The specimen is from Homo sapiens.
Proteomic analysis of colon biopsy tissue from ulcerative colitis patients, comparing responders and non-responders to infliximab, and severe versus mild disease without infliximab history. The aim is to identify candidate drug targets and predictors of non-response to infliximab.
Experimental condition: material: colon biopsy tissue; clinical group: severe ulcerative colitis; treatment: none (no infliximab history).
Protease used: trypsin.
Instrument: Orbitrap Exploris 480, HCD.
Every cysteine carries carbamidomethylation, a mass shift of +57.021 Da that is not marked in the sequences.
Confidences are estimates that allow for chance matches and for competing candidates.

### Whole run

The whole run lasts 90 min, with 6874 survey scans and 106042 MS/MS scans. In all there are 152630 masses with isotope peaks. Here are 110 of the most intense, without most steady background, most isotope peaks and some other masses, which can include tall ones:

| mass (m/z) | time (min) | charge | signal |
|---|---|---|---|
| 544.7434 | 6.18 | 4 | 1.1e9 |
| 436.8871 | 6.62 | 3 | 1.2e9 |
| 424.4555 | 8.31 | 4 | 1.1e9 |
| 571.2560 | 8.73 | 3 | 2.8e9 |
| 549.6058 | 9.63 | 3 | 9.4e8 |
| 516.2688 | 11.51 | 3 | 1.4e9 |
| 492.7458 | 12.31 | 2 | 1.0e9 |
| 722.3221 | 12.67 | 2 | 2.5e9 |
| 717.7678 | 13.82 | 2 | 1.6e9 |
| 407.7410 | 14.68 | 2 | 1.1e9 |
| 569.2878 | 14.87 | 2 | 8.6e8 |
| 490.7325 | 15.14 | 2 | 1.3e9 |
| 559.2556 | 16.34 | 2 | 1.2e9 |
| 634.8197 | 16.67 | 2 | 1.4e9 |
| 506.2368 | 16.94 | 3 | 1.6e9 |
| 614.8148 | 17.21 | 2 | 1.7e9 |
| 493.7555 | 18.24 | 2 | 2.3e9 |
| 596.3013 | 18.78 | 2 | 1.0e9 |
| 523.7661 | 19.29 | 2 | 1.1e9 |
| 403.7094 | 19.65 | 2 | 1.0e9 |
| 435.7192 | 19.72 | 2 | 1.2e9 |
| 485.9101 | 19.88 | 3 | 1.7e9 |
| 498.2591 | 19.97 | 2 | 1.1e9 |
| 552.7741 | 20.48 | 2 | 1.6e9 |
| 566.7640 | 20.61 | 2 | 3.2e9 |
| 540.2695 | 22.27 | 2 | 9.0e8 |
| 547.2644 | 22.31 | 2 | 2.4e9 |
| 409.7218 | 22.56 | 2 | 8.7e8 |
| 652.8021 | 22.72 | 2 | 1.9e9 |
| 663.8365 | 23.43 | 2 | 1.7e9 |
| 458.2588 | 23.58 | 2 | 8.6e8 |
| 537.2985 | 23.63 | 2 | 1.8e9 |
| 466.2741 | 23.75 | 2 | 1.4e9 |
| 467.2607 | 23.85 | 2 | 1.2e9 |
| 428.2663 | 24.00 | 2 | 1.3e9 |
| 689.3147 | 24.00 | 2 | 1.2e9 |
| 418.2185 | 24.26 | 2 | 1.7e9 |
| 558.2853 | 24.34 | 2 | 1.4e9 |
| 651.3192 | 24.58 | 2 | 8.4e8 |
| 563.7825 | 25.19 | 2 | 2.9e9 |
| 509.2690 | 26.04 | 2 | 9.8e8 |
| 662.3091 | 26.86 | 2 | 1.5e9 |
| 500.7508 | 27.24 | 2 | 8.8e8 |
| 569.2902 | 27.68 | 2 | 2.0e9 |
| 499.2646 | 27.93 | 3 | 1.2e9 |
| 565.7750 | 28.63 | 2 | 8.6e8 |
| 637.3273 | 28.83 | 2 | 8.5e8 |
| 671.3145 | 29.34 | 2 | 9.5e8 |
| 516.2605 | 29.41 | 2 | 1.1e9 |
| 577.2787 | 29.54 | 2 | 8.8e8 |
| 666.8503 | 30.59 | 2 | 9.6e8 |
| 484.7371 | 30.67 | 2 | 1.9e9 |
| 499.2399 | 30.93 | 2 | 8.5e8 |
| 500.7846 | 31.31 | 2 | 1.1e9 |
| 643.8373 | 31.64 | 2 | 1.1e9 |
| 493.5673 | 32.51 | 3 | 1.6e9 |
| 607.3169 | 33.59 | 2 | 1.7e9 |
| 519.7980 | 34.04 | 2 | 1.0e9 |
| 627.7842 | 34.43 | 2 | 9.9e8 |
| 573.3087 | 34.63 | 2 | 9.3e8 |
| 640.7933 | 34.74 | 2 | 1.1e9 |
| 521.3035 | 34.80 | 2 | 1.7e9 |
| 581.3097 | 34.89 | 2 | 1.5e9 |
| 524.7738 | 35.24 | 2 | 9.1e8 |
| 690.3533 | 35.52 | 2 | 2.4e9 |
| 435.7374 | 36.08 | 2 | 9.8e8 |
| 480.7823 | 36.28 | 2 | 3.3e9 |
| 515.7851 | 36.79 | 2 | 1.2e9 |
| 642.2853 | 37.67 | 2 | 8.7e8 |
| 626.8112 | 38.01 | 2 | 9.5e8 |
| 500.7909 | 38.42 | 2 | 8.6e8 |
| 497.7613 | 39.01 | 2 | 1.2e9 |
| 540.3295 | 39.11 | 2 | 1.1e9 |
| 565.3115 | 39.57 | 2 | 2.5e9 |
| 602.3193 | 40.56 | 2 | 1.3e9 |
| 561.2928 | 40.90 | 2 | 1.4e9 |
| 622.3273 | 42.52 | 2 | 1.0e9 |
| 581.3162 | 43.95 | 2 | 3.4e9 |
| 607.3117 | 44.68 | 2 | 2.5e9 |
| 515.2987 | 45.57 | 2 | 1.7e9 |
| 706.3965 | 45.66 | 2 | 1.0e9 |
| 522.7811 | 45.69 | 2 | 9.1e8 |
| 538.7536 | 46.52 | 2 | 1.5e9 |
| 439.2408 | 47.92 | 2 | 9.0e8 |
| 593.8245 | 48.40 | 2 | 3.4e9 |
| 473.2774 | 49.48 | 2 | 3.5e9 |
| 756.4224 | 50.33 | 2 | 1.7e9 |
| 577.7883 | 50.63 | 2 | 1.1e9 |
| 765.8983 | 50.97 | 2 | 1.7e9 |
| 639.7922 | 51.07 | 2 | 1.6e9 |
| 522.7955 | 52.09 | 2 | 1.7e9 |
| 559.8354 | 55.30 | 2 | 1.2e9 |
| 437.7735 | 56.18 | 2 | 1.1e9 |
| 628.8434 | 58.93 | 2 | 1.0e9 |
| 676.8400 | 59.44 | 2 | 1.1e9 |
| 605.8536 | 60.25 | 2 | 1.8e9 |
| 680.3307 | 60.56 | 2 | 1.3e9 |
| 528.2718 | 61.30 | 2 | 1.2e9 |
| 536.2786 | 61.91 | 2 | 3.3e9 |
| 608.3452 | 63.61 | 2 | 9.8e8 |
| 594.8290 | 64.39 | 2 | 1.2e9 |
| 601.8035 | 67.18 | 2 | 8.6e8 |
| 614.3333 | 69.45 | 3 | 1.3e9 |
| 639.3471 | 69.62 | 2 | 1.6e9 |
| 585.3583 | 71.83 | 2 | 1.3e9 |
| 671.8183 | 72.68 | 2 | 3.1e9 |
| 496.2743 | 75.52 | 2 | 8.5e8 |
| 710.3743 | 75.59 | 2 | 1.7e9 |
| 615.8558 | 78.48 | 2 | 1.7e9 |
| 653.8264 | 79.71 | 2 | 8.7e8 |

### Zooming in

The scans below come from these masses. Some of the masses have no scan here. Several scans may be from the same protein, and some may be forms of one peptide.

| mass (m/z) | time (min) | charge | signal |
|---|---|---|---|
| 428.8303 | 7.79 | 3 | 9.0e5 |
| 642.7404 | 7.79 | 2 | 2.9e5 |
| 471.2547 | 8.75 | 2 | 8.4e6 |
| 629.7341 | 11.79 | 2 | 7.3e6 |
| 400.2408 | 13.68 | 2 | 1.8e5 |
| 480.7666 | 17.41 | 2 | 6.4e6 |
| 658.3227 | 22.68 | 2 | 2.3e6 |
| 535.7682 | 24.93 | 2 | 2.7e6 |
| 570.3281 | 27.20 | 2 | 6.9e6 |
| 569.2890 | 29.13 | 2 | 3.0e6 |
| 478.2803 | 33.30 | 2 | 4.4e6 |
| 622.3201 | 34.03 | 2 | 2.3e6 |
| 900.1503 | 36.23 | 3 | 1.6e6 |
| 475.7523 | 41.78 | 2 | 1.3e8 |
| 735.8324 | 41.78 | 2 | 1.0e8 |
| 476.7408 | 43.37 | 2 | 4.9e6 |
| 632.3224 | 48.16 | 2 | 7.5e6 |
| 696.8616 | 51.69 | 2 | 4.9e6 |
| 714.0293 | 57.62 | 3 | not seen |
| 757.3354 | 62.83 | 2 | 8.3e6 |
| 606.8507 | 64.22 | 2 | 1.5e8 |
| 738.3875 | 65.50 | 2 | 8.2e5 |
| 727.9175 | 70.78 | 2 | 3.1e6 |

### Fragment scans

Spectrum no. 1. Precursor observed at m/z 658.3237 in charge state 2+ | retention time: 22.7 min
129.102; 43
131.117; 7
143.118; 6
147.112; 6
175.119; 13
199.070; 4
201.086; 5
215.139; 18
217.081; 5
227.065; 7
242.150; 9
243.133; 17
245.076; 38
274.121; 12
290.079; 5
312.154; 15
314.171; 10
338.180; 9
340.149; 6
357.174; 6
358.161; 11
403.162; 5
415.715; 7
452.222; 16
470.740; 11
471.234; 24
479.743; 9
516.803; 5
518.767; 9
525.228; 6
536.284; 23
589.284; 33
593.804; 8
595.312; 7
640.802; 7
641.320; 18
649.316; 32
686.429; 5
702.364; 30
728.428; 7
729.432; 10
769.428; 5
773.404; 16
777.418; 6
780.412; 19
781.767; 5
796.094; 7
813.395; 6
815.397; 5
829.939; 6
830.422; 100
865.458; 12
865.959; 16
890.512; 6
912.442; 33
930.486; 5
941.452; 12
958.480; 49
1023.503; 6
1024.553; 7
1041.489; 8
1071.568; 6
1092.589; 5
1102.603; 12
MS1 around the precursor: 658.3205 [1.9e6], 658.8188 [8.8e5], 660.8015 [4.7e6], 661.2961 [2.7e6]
Fragment ions: 175.119 y1, 338.180 y2, 452.222 y3, 589.284 y4, 702.364 y5, 773.404 y6, 830.422 y7, 415.715 y7 2+, 958.480 y8, 479.743 y8 2+, 1071.568 y9, 536.284 y9 2+, 593.804 y10 2+, 245.076 b2, 358.161 b3, 813.395 y7-NH3, 941.452 y8-NH3, 471.234 y8-NH3 2+, 227.065 b2-H2O, 340.149 b3-H2O, 525.228 b5-H2O, 217.081 a2, 649.316 parent-H2O 2+, 242.150 int IQ, 357.174 int DIQ
Possible sequences:
- EDIQGALHNYR (0.99)

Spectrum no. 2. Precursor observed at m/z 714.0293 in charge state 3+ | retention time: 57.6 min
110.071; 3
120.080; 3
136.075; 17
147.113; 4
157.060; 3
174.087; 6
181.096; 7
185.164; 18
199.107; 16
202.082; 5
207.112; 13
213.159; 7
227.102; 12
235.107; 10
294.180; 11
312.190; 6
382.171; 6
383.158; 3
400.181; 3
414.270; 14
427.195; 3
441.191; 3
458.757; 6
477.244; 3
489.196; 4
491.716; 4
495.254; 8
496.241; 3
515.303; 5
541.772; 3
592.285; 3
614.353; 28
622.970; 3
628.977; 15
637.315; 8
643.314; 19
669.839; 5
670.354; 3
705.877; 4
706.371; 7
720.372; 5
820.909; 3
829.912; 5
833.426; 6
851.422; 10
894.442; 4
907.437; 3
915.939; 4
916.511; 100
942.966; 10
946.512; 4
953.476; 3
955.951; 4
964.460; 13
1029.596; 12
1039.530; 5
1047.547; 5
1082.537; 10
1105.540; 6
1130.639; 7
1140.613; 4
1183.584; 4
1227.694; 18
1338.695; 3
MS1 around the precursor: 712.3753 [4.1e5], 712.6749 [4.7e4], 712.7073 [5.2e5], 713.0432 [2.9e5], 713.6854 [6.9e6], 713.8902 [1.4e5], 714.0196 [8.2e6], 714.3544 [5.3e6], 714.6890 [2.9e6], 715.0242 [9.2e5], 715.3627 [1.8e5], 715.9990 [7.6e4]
Fragment ions: 147.113 y1, 833.426 y7, 946.512 y8, 1047.547 y9, 1338.695 y12, 669.839 y12 2+, 720.372 y13 2+, 851.422 y15 2+, 915.939 y16 2+, 964.460 y17 2+, 643.314 y17 3+, 213.159 b2, 907.437 y16-NH3 2+, 955.951 y17-NH3 2+, 185.164 a2, 110.071 immonium H, 120.080 immonium F
Possible sequences:
- VLPEFDTPGHTLSWGK(carb)GQK (0.70)

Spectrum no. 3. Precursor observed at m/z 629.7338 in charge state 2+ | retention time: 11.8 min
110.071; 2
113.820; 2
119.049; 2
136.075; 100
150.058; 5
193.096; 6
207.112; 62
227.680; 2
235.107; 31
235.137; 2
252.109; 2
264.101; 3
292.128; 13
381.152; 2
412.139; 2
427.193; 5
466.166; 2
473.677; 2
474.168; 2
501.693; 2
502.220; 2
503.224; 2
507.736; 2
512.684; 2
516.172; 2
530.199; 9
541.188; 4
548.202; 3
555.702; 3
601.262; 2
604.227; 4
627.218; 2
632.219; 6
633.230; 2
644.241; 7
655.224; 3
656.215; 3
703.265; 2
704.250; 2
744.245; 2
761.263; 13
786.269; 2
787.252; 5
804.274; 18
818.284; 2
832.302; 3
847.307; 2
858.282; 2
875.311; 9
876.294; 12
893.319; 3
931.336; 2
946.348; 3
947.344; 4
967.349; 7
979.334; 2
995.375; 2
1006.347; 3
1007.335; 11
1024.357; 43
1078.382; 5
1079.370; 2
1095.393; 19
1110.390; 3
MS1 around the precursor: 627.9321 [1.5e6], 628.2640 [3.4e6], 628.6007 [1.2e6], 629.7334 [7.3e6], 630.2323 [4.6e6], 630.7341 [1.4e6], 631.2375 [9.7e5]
Fragment ions: 150.058 y1, 264.101 y2, 530.199 y4, 644.241 y5, 804.274 y6, 1024.357 y8, 512.684 y8 2+, 1095.393 y9, 548.202 y9 2+, 235.107 b2, 292.128 b3, 627.218 y5-NH3, 786.269 y6-H2O, 787.252 y6-NH3, 1006.347 y8-H2O, 1007.335 y8-NH3, 207.112 a2, 252.109 int NH, 381.152 int NHE, 412.139 int CNH, 110.071 immonium H, 136.075 immonium Y
Possible sequences:
- YAGYCNHENM (0.99)

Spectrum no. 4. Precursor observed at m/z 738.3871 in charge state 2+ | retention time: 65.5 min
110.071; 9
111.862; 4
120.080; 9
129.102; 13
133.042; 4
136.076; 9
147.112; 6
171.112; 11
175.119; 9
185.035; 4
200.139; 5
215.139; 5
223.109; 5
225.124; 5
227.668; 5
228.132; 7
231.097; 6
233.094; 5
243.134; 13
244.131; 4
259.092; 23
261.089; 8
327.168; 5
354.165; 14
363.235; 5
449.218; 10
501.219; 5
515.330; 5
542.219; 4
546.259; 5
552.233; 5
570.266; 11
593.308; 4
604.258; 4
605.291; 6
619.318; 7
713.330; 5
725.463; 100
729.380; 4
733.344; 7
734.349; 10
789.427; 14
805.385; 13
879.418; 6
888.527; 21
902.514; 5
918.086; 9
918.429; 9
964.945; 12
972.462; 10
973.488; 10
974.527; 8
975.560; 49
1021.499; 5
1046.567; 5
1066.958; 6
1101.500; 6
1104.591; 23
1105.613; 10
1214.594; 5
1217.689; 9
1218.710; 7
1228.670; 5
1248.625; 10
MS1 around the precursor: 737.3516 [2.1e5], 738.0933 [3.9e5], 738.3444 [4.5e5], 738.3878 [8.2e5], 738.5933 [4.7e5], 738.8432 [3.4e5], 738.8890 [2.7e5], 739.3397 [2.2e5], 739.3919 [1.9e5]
Fragment ions: 175.119 y1, 515.330 y5, 725.463 y7, 363.235 y7 2+, 888.527 y8, 975.560 y9, 1104.591 y10, 1217.689 y11, 259.092 b2, 501.219 b4, 354.165 b3-H2O, 231.097 a2, 729.380 parent-H2O 2+, 171.112 int LG, 215.139 int EL-CO, 225.124 int EL-H2O, 243.134 int EL, 136.076 immonium Y
Possible sequences:
- EELESYPLGAIVR (0.99)

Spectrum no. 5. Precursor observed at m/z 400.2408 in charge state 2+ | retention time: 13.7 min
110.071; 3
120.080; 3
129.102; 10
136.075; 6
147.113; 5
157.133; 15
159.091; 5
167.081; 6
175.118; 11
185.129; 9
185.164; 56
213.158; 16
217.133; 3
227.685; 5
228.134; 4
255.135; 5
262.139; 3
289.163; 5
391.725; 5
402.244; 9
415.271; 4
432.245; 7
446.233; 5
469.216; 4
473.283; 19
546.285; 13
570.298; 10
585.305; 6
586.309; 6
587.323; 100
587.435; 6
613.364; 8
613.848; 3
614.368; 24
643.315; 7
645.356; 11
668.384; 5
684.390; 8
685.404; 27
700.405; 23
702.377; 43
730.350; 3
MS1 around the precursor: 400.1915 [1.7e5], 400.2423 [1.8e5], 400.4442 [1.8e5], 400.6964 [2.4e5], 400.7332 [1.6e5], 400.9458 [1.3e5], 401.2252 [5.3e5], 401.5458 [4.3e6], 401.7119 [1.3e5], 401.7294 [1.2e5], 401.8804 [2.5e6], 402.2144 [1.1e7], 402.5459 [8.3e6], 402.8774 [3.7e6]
Fragment ions: 175.118 y1, 289.163 y2, 402.244 y3, 473.283 y4, 587.323 y5, 700.405 y6, 213.158 b2, 570.298 y5-NH3, 185.164 a2, 391.725 parent-NH3 2+, 157.133 int AI-CO, 185.129 int AI, 228.134 int LN
Possible sequences:
- VLNAINR (0.99)
Another precursor seems to contribute: VGVNGLDK (2+), giving 147.113 y1, 262.139 y2, 432.245 y4, 546.285 y5, 645.356 y6, 702.377 y7

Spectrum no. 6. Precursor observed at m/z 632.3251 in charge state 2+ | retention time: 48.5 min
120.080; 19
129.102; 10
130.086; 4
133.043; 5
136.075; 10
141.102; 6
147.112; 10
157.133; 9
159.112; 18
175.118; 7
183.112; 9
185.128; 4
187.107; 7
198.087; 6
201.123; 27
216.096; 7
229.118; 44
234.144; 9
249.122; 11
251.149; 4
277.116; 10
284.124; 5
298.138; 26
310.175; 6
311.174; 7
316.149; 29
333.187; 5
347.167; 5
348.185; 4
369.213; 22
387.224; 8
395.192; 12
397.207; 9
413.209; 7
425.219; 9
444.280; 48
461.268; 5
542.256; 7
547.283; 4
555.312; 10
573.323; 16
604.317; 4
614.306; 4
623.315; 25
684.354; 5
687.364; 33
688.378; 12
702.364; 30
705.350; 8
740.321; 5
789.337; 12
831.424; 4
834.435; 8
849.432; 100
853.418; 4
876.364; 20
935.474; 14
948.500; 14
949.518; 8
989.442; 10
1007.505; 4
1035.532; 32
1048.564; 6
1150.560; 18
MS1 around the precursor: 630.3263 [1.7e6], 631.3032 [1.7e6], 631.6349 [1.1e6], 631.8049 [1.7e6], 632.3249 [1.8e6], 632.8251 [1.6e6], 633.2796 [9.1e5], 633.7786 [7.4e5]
Fragment ions: 147.112 y1, 348.185 y3, 461.268 y4, 687.364 y6, 834.435 y7, 935.474 y8, 1048.564 y9, 216.096 b2, 129.102 y1-H2O, 130.086 y1-NH3, 198.087 b2-H2O, 311.174 b3-H2O, 623.315 parent-H2O 2+, 120.080 immonium F
Possible sequences:
- QSITFPELSNK (0.90)

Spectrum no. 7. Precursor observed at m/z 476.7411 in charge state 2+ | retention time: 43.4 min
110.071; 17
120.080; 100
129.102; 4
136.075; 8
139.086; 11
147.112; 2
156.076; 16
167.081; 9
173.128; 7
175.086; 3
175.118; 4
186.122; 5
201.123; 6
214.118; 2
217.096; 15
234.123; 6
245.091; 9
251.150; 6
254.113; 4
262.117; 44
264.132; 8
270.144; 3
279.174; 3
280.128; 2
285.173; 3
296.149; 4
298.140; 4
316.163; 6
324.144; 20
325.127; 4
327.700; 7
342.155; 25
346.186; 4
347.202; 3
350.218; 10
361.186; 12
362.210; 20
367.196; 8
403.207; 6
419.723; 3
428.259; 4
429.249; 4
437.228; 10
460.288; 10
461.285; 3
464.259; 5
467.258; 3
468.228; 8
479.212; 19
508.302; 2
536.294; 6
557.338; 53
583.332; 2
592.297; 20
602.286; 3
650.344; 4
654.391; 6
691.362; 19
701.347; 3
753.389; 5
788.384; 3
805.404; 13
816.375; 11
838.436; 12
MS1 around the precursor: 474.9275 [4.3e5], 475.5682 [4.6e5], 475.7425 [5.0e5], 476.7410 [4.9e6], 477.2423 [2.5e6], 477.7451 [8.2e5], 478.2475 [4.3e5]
Fragment ions: 156.076 y1, 342.155 y2, 479.212 y3, 592.297 y4, 691.362 y5, 346.186 y5 2+, 805.404 y6, 403.207 y6 2+, 262.117 b2, 361.186 b3, 324.144 y2-H2O, 788.384 y6-NH3, 245.091 b2-NH3, 234.123 a2, 468.228 parent-NH3 2+, 186.122 int NV-CO, 214.118 int NV, 251.150 int LH, 350.218 int VLH, 437.228 int LHW, 464.259 int NVLH, 536.294 int VLHW, 110.071 immonium H, 120.080 immonium F
Possible sequences:
- FNVLHWH (0.99)

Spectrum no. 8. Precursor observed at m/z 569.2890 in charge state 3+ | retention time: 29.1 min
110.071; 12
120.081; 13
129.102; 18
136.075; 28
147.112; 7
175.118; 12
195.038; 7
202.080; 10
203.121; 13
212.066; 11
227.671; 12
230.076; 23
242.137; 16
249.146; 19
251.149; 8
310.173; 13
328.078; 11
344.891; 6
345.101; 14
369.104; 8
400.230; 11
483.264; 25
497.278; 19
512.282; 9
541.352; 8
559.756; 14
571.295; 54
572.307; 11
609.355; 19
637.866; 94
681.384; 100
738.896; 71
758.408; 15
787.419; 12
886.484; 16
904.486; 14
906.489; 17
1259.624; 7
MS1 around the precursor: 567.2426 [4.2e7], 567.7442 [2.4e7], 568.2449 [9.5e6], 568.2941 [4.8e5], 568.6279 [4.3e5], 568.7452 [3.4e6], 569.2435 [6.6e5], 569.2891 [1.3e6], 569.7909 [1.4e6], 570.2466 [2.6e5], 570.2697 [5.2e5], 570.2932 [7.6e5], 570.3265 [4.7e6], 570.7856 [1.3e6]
Fragment ions: no assignments
Possible sequences: unknown

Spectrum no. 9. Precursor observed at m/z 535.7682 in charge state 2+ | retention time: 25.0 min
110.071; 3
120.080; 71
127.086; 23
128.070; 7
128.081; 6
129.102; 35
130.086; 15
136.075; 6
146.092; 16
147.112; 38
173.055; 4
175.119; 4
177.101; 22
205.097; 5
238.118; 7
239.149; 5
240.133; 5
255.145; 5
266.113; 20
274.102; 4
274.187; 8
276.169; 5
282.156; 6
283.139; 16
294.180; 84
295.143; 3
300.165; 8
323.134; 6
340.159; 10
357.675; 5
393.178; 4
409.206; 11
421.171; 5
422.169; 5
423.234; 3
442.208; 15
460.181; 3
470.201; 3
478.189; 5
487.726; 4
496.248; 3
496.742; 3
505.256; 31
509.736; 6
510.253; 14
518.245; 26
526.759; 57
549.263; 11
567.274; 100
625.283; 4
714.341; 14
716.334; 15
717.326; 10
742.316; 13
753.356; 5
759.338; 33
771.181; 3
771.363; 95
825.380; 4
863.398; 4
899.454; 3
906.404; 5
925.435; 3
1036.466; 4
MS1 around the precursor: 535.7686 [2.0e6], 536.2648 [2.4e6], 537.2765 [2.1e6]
Fragment ions: 147.112 y1, 294.180 y2, 409.206 y3, 510.253 y4, 567.274 y5, 714.341 y6, 357.675 y6 2+, 771.363 y7, 300.165 b2, 129.102 y1-H2O, 130.086 y1-NH3, 276.169 y2-H2O, 549.263 y5-H2O, 753.356 y7-H2O, 925.435 y8-NH3, 282.156 b2-H2O, 283.139 b2-NH3, 340.159 b3-NH3, 759.338 b7-H2O, 906.404 b8-H2O, 526.759 parent-H2O 2+, 177.101 int GF-CO, 205.097 int GF, 274.102 int GTD, 421.171 int FGTD, 120.080 immonium F
Possible sequences:
- QK(carb)GFGTDFK (0.85)

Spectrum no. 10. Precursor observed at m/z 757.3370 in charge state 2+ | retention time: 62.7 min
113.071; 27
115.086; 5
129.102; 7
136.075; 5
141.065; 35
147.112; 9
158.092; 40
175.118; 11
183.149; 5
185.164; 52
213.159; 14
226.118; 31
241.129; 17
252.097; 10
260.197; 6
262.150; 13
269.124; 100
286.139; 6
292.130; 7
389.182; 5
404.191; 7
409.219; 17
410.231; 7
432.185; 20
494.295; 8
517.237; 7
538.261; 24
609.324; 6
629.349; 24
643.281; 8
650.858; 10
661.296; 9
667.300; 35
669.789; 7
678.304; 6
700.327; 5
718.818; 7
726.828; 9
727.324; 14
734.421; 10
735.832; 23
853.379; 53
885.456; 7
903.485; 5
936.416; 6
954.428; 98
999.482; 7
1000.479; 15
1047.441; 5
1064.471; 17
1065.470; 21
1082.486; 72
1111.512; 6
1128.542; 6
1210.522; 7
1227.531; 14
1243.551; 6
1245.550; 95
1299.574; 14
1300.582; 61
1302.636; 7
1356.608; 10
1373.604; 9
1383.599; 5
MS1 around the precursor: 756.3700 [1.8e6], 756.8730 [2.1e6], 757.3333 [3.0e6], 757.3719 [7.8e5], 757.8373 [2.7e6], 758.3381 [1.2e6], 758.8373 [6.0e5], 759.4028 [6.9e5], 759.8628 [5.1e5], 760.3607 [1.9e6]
Fragment ions: 175.118 y1, 262.150 y2, 409.219 y3, 538.261 y4, 667.300 y5, 853.379 y6, 954.428 y7, 1082.486 y8, 1245.550 y9, 1373.604 y10, 141.065 b1, 269.124 b2, 432.185 b3, 661.296 b5, 158.092 y1-NH3, 936.416 y7-H2O, 1064.471 y8-H2O, 1065.470 y8-NH3, 1227.531 y9-H2O, 678.304 y10-H2O 2+, 252.097 b2-NH3, 643.281 b5-H2O, 113.071 a1, 241.129 a2, 404.191 a3, 292.130 int QY, 136.075 immonium Y
Possible sequences:
- (carb)-PQYQTWEEFSR (0.80)

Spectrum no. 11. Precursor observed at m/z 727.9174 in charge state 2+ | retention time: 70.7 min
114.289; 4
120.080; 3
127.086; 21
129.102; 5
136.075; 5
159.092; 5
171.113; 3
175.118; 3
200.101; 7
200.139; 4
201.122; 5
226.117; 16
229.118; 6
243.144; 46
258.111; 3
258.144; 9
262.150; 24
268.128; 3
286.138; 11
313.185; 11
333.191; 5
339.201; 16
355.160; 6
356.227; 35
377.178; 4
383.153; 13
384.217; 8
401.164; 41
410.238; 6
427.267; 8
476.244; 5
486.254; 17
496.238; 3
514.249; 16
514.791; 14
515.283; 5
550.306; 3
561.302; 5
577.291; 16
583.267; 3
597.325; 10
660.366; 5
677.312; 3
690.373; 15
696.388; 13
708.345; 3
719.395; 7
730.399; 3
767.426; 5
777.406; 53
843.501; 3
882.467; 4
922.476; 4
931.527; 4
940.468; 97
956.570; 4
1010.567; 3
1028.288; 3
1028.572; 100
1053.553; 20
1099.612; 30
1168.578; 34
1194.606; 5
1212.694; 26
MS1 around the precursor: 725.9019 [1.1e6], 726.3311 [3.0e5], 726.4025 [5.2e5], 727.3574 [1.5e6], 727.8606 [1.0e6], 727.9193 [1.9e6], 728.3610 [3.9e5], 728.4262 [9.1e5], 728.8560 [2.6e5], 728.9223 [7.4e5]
Fragment ions: 333.191 y2, 561.302 y4, 660.366 y5, 931.527 y8, 1028.572 y9, 514.791 y9 2+, 1099.612 y10, 550.306 y10 2+, 1212.694 y11, 243.144 b2, 356.227 b3, 427.267 b4, 129.102 y1-H2O, 1010.567 y9-H2O, 226.117 b2-NH3, 339.201 b3-NH3, 410.238 b4-NH3, 597.325 int PGTIVE, 159.092 immonium W
Possible sequences:
- AK(carb)LAPGTIVEVWK (0.90)

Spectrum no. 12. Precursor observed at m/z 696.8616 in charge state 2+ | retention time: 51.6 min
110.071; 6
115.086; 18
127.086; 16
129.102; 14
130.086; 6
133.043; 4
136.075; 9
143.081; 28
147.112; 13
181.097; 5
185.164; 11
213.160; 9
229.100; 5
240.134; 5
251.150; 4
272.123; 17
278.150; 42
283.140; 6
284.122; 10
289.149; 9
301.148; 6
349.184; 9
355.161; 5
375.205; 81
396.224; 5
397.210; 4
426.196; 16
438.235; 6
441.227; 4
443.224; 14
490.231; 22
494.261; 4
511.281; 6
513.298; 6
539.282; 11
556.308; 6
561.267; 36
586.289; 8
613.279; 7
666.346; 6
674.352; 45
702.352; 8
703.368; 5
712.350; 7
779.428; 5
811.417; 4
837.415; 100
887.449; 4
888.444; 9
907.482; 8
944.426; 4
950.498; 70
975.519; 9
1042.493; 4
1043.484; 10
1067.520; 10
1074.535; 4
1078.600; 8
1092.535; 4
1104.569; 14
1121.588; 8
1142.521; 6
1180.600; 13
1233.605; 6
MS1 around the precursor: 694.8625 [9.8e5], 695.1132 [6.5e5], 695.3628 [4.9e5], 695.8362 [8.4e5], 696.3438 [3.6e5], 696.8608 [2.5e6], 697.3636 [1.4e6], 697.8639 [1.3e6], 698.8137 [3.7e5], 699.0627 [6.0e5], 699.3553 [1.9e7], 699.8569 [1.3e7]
Fragment ions: 147.112 y1, 278.150 y2, 375.205 y3, 490.231 y4, 561.267 y5, 674.352 y6, 837.415 y7, 950.498 y8, 1121.588 y9, 143.081 b2, 272.123 b3, 443.224 b4, 556.308 b5, 129.102 y1-H2O, 130.086 y1-NH3, 1104.569 y9-NH3, 1233.605 y10-NH3, 426.196 b4-NH3, 539.282 b5-NH3, 115.086 a2, 229.100 int PM, 283.140 int EK(carb)-H2O, 284.122 int ADP, 301.148 int EK(carb), 397.210 int LADP, 136.075 immonium Y
Possible sequences:
- AAEK(carb)LYLADPMK (0.90)

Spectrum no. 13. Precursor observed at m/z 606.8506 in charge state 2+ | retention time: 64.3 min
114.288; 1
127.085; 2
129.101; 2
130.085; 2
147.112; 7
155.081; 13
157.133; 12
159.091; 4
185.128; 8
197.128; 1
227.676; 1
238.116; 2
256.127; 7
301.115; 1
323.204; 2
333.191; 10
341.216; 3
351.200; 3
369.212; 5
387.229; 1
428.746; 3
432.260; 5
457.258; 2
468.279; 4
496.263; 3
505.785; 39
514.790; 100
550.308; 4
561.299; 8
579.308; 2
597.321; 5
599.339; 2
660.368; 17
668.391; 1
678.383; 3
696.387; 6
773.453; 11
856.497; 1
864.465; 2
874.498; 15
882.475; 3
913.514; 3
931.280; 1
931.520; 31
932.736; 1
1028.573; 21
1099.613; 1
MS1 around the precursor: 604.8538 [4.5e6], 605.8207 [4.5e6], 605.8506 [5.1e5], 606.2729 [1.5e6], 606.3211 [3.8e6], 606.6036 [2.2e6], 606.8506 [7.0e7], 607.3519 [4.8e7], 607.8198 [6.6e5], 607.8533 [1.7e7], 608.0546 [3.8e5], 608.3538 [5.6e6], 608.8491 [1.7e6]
Against scan 11, the neutral mass is about 242.13 Da lighter. Shared peaks include that scan's y2, y4, y5, y8, y9, y9 2+, y10 and y10 2+. Moved by the same mass: that scan's b4 to 185.128 (b2 here).
Fragment ions: 147.112 y1, 333.191 y2, 432.260 y3, 561.299 y4, 660.368 y5, 773.453 y6, 387.229 y6 2+, 874.498 y7, 931.520 y8, 1028.573 y9, 514.790 y9 2+, 1099.613 y10, 550.308 y10 2+, 185.128 b2, 129.101 y1-H2O, 130.085 y1-NH3, 856.497 y7-H2O, 428.746 y7-H2O 2+, 913.514 y8-H2O, 457.258 y8-H2O 2+, 505.785 y9-H2O 2+, 157.133 a2, 127.085 int PG-CO, 155.081 int PG, 238.116 int PGT-H2O, 256.127 int PGT, 369.212 int PGTI, 468.279 int PGTIV, 597.321 int PGTIVE, 159.091 immonium W
Possible sequences:
- LAPGTIVEVWK (0.99)

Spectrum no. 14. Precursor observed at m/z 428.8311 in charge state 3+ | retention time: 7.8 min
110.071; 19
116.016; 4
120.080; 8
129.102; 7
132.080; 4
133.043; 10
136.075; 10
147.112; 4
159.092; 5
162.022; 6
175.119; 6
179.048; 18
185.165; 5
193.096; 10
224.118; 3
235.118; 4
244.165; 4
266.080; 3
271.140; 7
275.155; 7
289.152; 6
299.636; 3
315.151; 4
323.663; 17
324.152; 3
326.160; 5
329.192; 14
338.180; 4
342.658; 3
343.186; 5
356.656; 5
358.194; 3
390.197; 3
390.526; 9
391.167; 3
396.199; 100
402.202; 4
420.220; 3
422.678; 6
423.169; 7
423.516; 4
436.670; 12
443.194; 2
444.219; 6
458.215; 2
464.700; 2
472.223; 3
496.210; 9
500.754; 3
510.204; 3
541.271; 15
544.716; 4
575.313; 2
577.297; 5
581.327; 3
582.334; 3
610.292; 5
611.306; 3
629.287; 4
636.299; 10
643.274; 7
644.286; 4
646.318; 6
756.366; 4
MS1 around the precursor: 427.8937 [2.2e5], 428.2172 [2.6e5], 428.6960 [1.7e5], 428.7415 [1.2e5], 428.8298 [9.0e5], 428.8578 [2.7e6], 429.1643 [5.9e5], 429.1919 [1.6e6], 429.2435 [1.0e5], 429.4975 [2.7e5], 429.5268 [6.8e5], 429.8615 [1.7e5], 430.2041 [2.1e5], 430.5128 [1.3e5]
Fragment ions: 179.048 y1, 266.080 y2, 299.636 b4 2+, 356.656 b5 2+, 436.670 b6 2+, 510.204 b7 2+, 443.194 b3-H2O, 544.716 b8-H2O 2+, 110.071 immonium H, 120.080 immonium F, 133.043 immonium C(cam), 159.092 immonium W
Possible sequences:
- HWHHNCFSC (0.85)

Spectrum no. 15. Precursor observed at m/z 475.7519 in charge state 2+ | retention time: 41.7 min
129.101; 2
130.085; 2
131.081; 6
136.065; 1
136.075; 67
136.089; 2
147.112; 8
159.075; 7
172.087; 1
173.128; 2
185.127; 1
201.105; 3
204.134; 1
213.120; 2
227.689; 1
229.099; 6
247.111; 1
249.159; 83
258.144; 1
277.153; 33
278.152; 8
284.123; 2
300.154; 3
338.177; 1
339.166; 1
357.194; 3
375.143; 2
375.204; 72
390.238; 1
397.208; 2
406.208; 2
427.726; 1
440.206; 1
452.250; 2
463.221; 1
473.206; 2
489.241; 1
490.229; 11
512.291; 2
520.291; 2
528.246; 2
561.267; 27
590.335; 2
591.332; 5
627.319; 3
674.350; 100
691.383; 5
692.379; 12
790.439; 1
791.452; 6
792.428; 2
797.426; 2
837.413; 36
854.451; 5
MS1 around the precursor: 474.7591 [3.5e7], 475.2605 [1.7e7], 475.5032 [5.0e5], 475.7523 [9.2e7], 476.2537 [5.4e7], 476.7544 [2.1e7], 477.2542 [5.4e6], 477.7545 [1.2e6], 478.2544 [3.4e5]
Against scan 12, the neutral mass is about 442.22 Da lighter. The peaks in common include scan 12's y1, y2, y3, y4, y5, y6 and y7.
Fragment ions: 147.112 y1, 278.152 y2, 375.204 y3, 490.229 y4, 561.267 y5, 674.350 y6, 837.413 y7, 277.153 b2, 390.238 b3, 129.101 y1-H2O, 130.085 y1-NH3, 357.194 y3-H2O, 473.206 y4-NH3, 249.159 a2, 185.127 int LA, 201.105 int PM-CO, 229.099 int PM, 284.123 int ADP, 300.154 int LAD, 397.208 int LADP, 136.075 immonium Y
Possible sequences:
- LYLADPMK (0.99)

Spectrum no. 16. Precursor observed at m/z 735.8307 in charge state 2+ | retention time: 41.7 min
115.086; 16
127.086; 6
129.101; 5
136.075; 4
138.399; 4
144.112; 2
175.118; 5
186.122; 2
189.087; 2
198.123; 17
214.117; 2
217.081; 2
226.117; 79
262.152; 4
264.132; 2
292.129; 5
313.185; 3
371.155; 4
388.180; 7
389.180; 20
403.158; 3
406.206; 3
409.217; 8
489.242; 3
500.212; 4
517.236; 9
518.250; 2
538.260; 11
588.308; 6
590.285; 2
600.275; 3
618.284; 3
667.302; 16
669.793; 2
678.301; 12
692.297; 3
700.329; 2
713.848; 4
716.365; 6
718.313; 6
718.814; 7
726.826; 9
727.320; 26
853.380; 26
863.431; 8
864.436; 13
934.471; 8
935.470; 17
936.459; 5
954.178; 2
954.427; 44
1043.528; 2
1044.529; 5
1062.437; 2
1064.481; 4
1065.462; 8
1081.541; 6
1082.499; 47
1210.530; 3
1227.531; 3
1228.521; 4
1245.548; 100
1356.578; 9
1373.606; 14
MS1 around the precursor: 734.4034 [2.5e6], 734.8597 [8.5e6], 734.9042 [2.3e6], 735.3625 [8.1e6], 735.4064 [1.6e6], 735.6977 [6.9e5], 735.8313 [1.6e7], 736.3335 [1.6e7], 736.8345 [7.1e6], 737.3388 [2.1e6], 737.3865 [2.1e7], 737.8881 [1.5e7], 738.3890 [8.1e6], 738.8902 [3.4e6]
Fragment ions: 175.118 y1, 262.152 y2, 409.217 y3, 538.260 y4, 667.302 y5, 853.380 y6, 954.427 y7, 1245.548 y9, 1373.606 y10, 226.117 b2, 389.180 b3, 517.236 b4, 618.284 b5, 1064.481 y8-H2O, 1065.462 y8-NH3, 1227.531 y9-H2O, 1228.521 y9-NH3, 1356.578 y10-NH3, 678.301 y10-H2O 2+, 500.212 b4-NH3, 600.275 b5-H2O, 198.123 a2, 489.242 a4, 726.826 parent-H2O 2+, 727.320 parent-NH3 2+, 264.132 int QY-CO, 292.129 int QY, 136.075 immonium Y
Possible sequences:
- PQYQTWEEFSR (0.99)

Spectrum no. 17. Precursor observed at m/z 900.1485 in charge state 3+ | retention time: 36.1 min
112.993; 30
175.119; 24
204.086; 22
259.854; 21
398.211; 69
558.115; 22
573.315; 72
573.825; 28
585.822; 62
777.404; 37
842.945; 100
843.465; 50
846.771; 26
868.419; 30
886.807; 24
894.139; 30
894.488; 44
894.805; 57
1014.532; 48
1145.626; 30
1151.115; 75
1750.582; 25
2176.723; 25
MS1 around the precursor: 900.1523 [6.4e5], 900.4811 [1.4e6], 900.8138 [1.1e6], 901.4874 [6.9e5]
Fragment ions: 175.119 y1, 1145.626 y11, 573.315 y11 2+, 842.945 y17 2+, 1151.115 y23 2+, 398.211 b4, 1014.532 b10, 585.822 b11 2+, 777.404 b16 2+, 894.139 parent-H2O 3+, 894.488 parent-NH3 3+
Possible sequences:
- SGPRPPLPPDRPSAGAPPPPPPSTSIR (0.60)

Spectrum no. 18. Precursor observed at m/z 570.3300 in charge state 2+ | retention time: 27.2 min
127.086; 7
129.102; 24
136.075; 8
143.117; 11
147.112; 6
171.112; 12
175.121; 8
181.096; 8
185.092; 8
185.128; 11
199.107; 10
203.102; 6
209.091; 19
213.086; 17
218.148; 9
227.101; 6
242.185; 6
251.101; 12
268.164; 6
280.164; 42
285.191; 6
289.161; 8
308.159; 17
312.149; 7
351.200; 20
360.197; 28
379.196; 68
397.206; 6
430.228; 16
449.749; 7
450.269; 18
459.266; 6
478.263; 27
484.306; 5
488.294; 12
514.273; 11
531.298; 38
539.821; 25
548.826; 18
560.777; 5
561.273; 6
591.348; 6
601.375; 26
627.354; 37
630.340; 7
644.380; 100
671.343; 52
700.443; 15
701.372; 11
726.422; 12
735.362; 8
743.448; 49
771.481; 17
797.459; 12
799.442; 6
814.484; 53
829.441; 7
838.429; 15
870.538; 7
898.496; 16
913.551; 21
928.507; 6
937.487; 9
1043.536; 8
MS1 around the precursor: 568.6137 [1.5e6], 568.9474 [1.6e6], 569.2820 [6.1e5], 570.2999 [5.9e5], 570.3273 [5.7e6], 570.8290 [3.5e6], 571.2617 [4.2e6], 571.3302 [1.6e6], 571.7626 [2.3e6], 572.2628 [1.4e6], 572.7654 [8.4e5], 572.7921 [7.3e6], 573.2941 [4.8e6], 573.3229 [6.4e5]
Fragment ions: 289.161 y2, 360.197 y3, 531.298 y4, 644.380 y5, 743.448 y6, 814.484 y7, 913.551 y8, 227.101 b2, 397.206 b4, 514.273 y4-NH3, 627.354 y5-NH3, 726.422 y6-NH3, 797.459 y7-NH3, 209.091 b2-H2O, 308.159 b3-H2O, 379.196 b4-H2O, 478.263 b5-H2O, 591.348 b6-H2O, 199.107 a2, 143.117 int VA-CO, 171.112 int VA, 268.164 int PVA, 285.191 int LK(carb)
Possible sequences:
- EPVAVLK(carb)ANR (0.90)

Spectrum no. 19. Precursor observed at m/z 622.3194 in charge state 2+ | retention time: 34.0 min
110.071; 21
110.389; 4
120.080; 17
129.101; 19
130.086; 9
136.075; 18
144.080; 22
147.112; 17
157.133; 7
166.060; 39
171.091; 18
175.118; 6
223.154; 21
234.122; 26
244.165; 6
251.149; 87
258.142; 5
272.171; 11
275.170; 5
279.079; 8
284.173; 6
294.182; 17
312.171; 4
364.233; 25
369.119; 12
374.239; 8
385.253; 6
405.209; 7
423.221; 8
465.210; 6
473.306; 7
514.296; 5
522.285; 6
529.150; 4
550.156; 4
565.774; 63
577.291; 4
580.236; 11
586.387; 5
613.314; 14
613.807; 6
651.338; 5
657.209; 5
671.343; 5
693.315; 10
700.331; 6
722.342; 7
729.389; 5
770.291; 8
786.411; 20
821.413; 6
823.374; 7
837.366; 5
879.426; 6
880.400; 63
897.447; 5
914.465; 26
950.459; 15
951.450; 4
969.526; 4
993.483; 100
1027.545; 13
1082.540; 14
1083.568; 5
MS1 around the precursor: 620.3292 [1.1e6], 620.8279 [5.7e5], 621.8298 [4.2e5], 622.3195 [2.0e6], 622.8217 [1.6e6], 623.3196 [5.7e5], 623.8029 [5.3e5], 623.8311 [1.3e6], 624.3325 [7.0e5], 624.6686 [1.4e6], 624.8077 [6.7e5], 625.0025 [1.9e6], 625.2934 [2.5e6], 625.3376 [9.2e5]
Fragment ions: 147.112 y1, 294.182 y2, 423.221 y3, 522.285 y4, 651.338 y5, 823.374 y7, 880.400 y8, 993.483 y9, 565.774 y10 2+, 251.149 b2, 364.233 b3, 722.342 b7, 821.413 b8, 950.459 b9, 129.101 y1-H2O, 130.086 y1-NH3, 405.209 y3-H2O, 223.154 a2, 613.314 parent-H2O 2+, 613.807 parent-NH3 2+, 110.071 immonium H, 120.080 immonium F
Possible sequences:
- IHLGGDEVEFK (0.99)

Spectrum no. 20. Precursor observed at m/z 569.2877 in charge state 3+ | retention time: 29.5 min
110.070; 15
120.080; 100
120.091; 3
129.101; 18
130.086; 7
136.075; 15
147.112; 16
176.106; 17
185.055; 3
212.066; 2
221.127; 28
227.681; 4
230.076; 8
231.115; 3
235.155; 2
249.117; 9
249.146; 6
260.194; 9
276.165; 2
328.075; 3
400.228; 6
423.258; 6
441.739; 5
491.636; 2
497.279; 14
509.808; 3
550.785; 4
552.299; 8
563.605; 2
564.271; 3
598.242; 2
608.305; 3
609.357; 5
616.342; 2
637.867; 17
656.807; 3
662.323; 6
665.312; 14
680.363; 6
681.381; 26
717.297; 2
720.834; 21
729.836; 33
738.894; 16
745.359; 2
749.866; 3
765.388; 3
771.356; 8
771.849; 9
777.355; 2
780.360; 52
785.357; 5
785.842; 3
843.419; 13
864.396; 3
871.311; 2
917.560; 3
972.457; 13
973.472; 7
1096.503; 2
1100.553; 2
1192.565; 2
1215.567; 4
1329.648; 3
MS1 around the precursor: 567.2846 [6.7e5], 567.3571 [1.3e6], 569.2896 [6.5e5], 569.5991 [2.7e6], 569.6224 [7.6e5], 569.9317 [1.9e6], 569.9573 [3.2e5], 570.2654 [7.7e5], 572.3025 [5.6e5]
Fragment ions: 400.228 y4, 497.279 y5, 249.146 y5 2+, 917.560 y9, 609.357 y12 2+, 637.867 y13 2+, 681.381 y14 2+, 738.894 y15 2+, 230.076 b2, 1096.503 b11, 212.066 b2-H2O, 328.075 b3-NH3, 1192.565 b12-NH3
Possible sequences:
- DNDSGGSRPPLLPPGGR(me) (0.85)

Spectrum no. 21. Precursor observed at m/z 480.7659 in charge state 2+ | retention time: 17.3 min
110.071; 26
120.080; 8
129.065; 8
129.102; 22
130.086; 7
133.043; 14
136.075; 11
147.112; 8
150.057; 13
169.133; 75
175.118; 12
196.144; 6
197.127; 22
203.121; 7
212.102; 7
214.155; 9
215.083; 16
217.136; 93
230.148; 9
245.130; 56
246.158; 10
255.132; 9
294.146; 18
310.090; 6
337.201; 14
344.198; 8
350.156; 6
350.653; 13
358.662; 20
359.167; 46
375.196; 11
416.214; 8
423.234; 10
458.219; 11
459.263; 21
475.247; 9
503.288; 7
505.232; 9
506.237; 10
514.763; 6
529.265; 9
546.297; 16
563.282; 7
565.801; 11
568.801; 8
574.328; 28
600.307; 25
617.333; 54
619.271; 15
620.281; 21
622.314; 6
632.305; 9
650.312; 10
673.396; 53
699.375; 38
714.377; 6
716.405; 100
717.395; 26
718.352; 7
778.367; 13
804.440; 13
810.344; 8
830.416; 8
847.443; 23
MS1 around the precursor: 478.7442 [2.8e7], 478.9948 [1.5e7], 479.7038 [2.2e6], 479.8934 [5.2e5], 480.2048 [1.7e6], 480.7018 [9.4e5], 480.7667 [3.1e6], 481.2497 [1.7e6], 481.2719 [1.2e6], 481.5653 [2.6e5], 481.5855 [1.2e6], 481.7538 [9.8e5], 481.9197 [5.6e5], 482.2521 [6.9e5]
Fragment ions: 175.118 y1, 246.158 y2, 375.196 y3, 546.297 y4, 617.333 y5, 716.405 y6, 847.443 y7, 245.130 b2, 344.198 b3, 529.265 y4-NH3, 600.307 y5-NH3, 699.375 y6-NH3, 830.416 y7-NH3, 217.136 a2
Possible sequences:
- LMVAK(carb)EAR (0.90)

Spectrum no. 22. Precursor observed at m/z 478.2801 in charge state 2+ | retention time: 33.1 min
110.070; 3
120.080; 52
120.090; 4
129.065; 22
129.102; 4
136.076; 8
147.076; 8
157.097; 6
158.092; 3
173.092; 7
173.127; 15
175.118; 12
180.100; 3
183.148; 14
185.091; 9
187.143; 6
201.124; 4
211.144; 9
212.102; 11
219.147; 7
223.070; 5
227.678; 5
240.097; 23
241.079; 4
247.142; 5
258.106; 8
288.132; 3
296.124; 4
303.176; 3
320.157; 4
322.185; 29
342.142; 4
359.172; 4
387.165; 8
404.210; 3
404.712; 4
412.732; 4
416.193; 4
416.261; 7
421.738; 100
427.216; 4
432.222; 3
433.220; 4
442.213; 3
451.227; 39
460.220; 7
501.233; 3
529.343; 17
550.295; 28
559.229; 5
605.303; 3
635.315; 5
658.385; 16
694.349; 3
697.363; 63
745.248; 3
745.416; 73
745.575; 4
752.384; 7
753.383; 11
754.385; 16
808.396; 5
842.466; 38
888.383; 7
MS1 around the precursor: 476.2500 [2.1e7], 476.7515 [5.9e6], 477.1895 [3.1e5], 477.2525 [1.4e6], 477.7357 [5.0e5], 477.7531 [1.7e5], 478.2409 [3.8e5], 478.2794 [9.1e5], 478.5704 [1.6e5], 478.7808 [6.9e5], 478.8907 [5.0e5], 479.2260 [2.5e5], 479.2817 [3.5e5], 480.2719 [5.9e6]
Fragment ions: 175.118 y1, 303.176 y2, 416.261 y3, 529.343 y4, 658.385 y5, 745.416 y6, 842.466 y7, 421.738 y7 2+, 211.144 b2, 427.216 b4, 158.092 y1-NH3, 412.732 y7-H2O 2+, 183.148 a2
Possible sequences:
- LPSELLQR (0.99)

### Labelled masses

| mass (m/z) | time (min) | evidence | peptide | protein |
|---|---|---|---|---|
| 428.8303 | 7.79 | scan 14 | HWHHNCFSC | FHL3 |
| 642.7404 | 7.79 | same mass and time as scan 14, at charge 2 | HWHHNCFSC | FHL3 |
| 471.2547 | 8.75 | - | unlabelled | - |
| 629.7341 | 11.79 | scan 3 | YAGYCNHENM | HEXB |
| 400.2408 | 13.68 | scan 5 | VLNAINR | ANKS4B |
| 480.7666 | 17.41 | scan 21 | LMVAK(carb)EAR | SRP9 |
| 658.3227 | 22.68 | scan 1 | EDIQGALHNYR | EPS8L1 |
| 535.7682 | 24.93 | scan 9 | QK(carb)GFGTDFK | HEXB |
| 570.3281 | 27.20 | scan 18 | EPVAVLK(carb)ANR | HEXB |
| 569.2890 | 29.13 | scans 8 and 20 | DNDSGGSRPPLLPPGGR(me) | WIPF1 |
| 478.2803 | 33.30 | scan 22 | LPSELLQR | ANKS4B |
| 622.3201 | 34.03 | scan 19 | IHLGGDEVEFK | HEXB |
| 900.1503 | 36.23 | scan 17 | SGPRPPLPPDRPSAGAPPPPPPSTSIR (uncertain) | WIPF1, if the peptide is right |
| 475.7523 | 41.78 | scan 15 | LYLADPMK | SRP9 |
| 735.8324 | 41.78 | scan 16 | PQYQTWEEFSR | SRP9 |
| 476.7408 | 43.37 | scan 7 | FNVLHWH | HEXB |
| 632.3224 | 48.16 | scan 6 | QSITFPELSNK | HEXB |
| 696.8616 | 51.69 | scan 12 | AAEK(carb)LYLADPMK | SRP9 |
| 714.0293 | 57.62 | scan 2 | VLPEFDTPGHTLSWGK(carb)GQK (uncertain) | HEXB, if the peptide is right |
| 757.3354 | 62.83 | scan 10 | (carb)-PQYQTWEEFSR (uncertain) | SRP9, if the peptide is right |
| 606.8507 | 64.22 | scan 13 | LAPGTIVEVWK | HEXB |
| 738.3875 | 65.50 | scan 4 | EELESYPLGAIVR | EPS8L1 |
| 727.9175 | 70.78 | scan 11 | AK(carb)LAPGTIVEVWK | HEXB |

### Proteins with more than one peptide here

- Scans 1 and 4: 2 peptides of Epidermal growth factor receptor kinase substrate 8-like protein 1 (EPS8L1, Q8TE68). These scans cover residues 94-106 and 149-159 of its 723 residues.
- Scans 3, 6, 7, 9, 11, 13, 18 and 19: 8 peptides of Beta-hexosaminidase subunit beta (HEXB, P07686). These scans cover residues 155-164, 231-237, 247-257, 349-359, 373-381, 413-425 and 547-556 of its 556 residues. Scan 2 may belong here too.
- Scans 5 and 22: 2 peptides of Ankyrin repeat and SAM domain-containing protein 4B (ANKS4B, Q8N8V4). These scans cover residues 298-305 and 395-401 of its 417 residues.
- Scans 12, 15, 16 and 21: 4 peptides of Signal recognition particle 9 kDa protein (SRP9, P49458). These scans cover residues 2-24 and 72-79 of its 86 residues. Scan 10 may belong here too.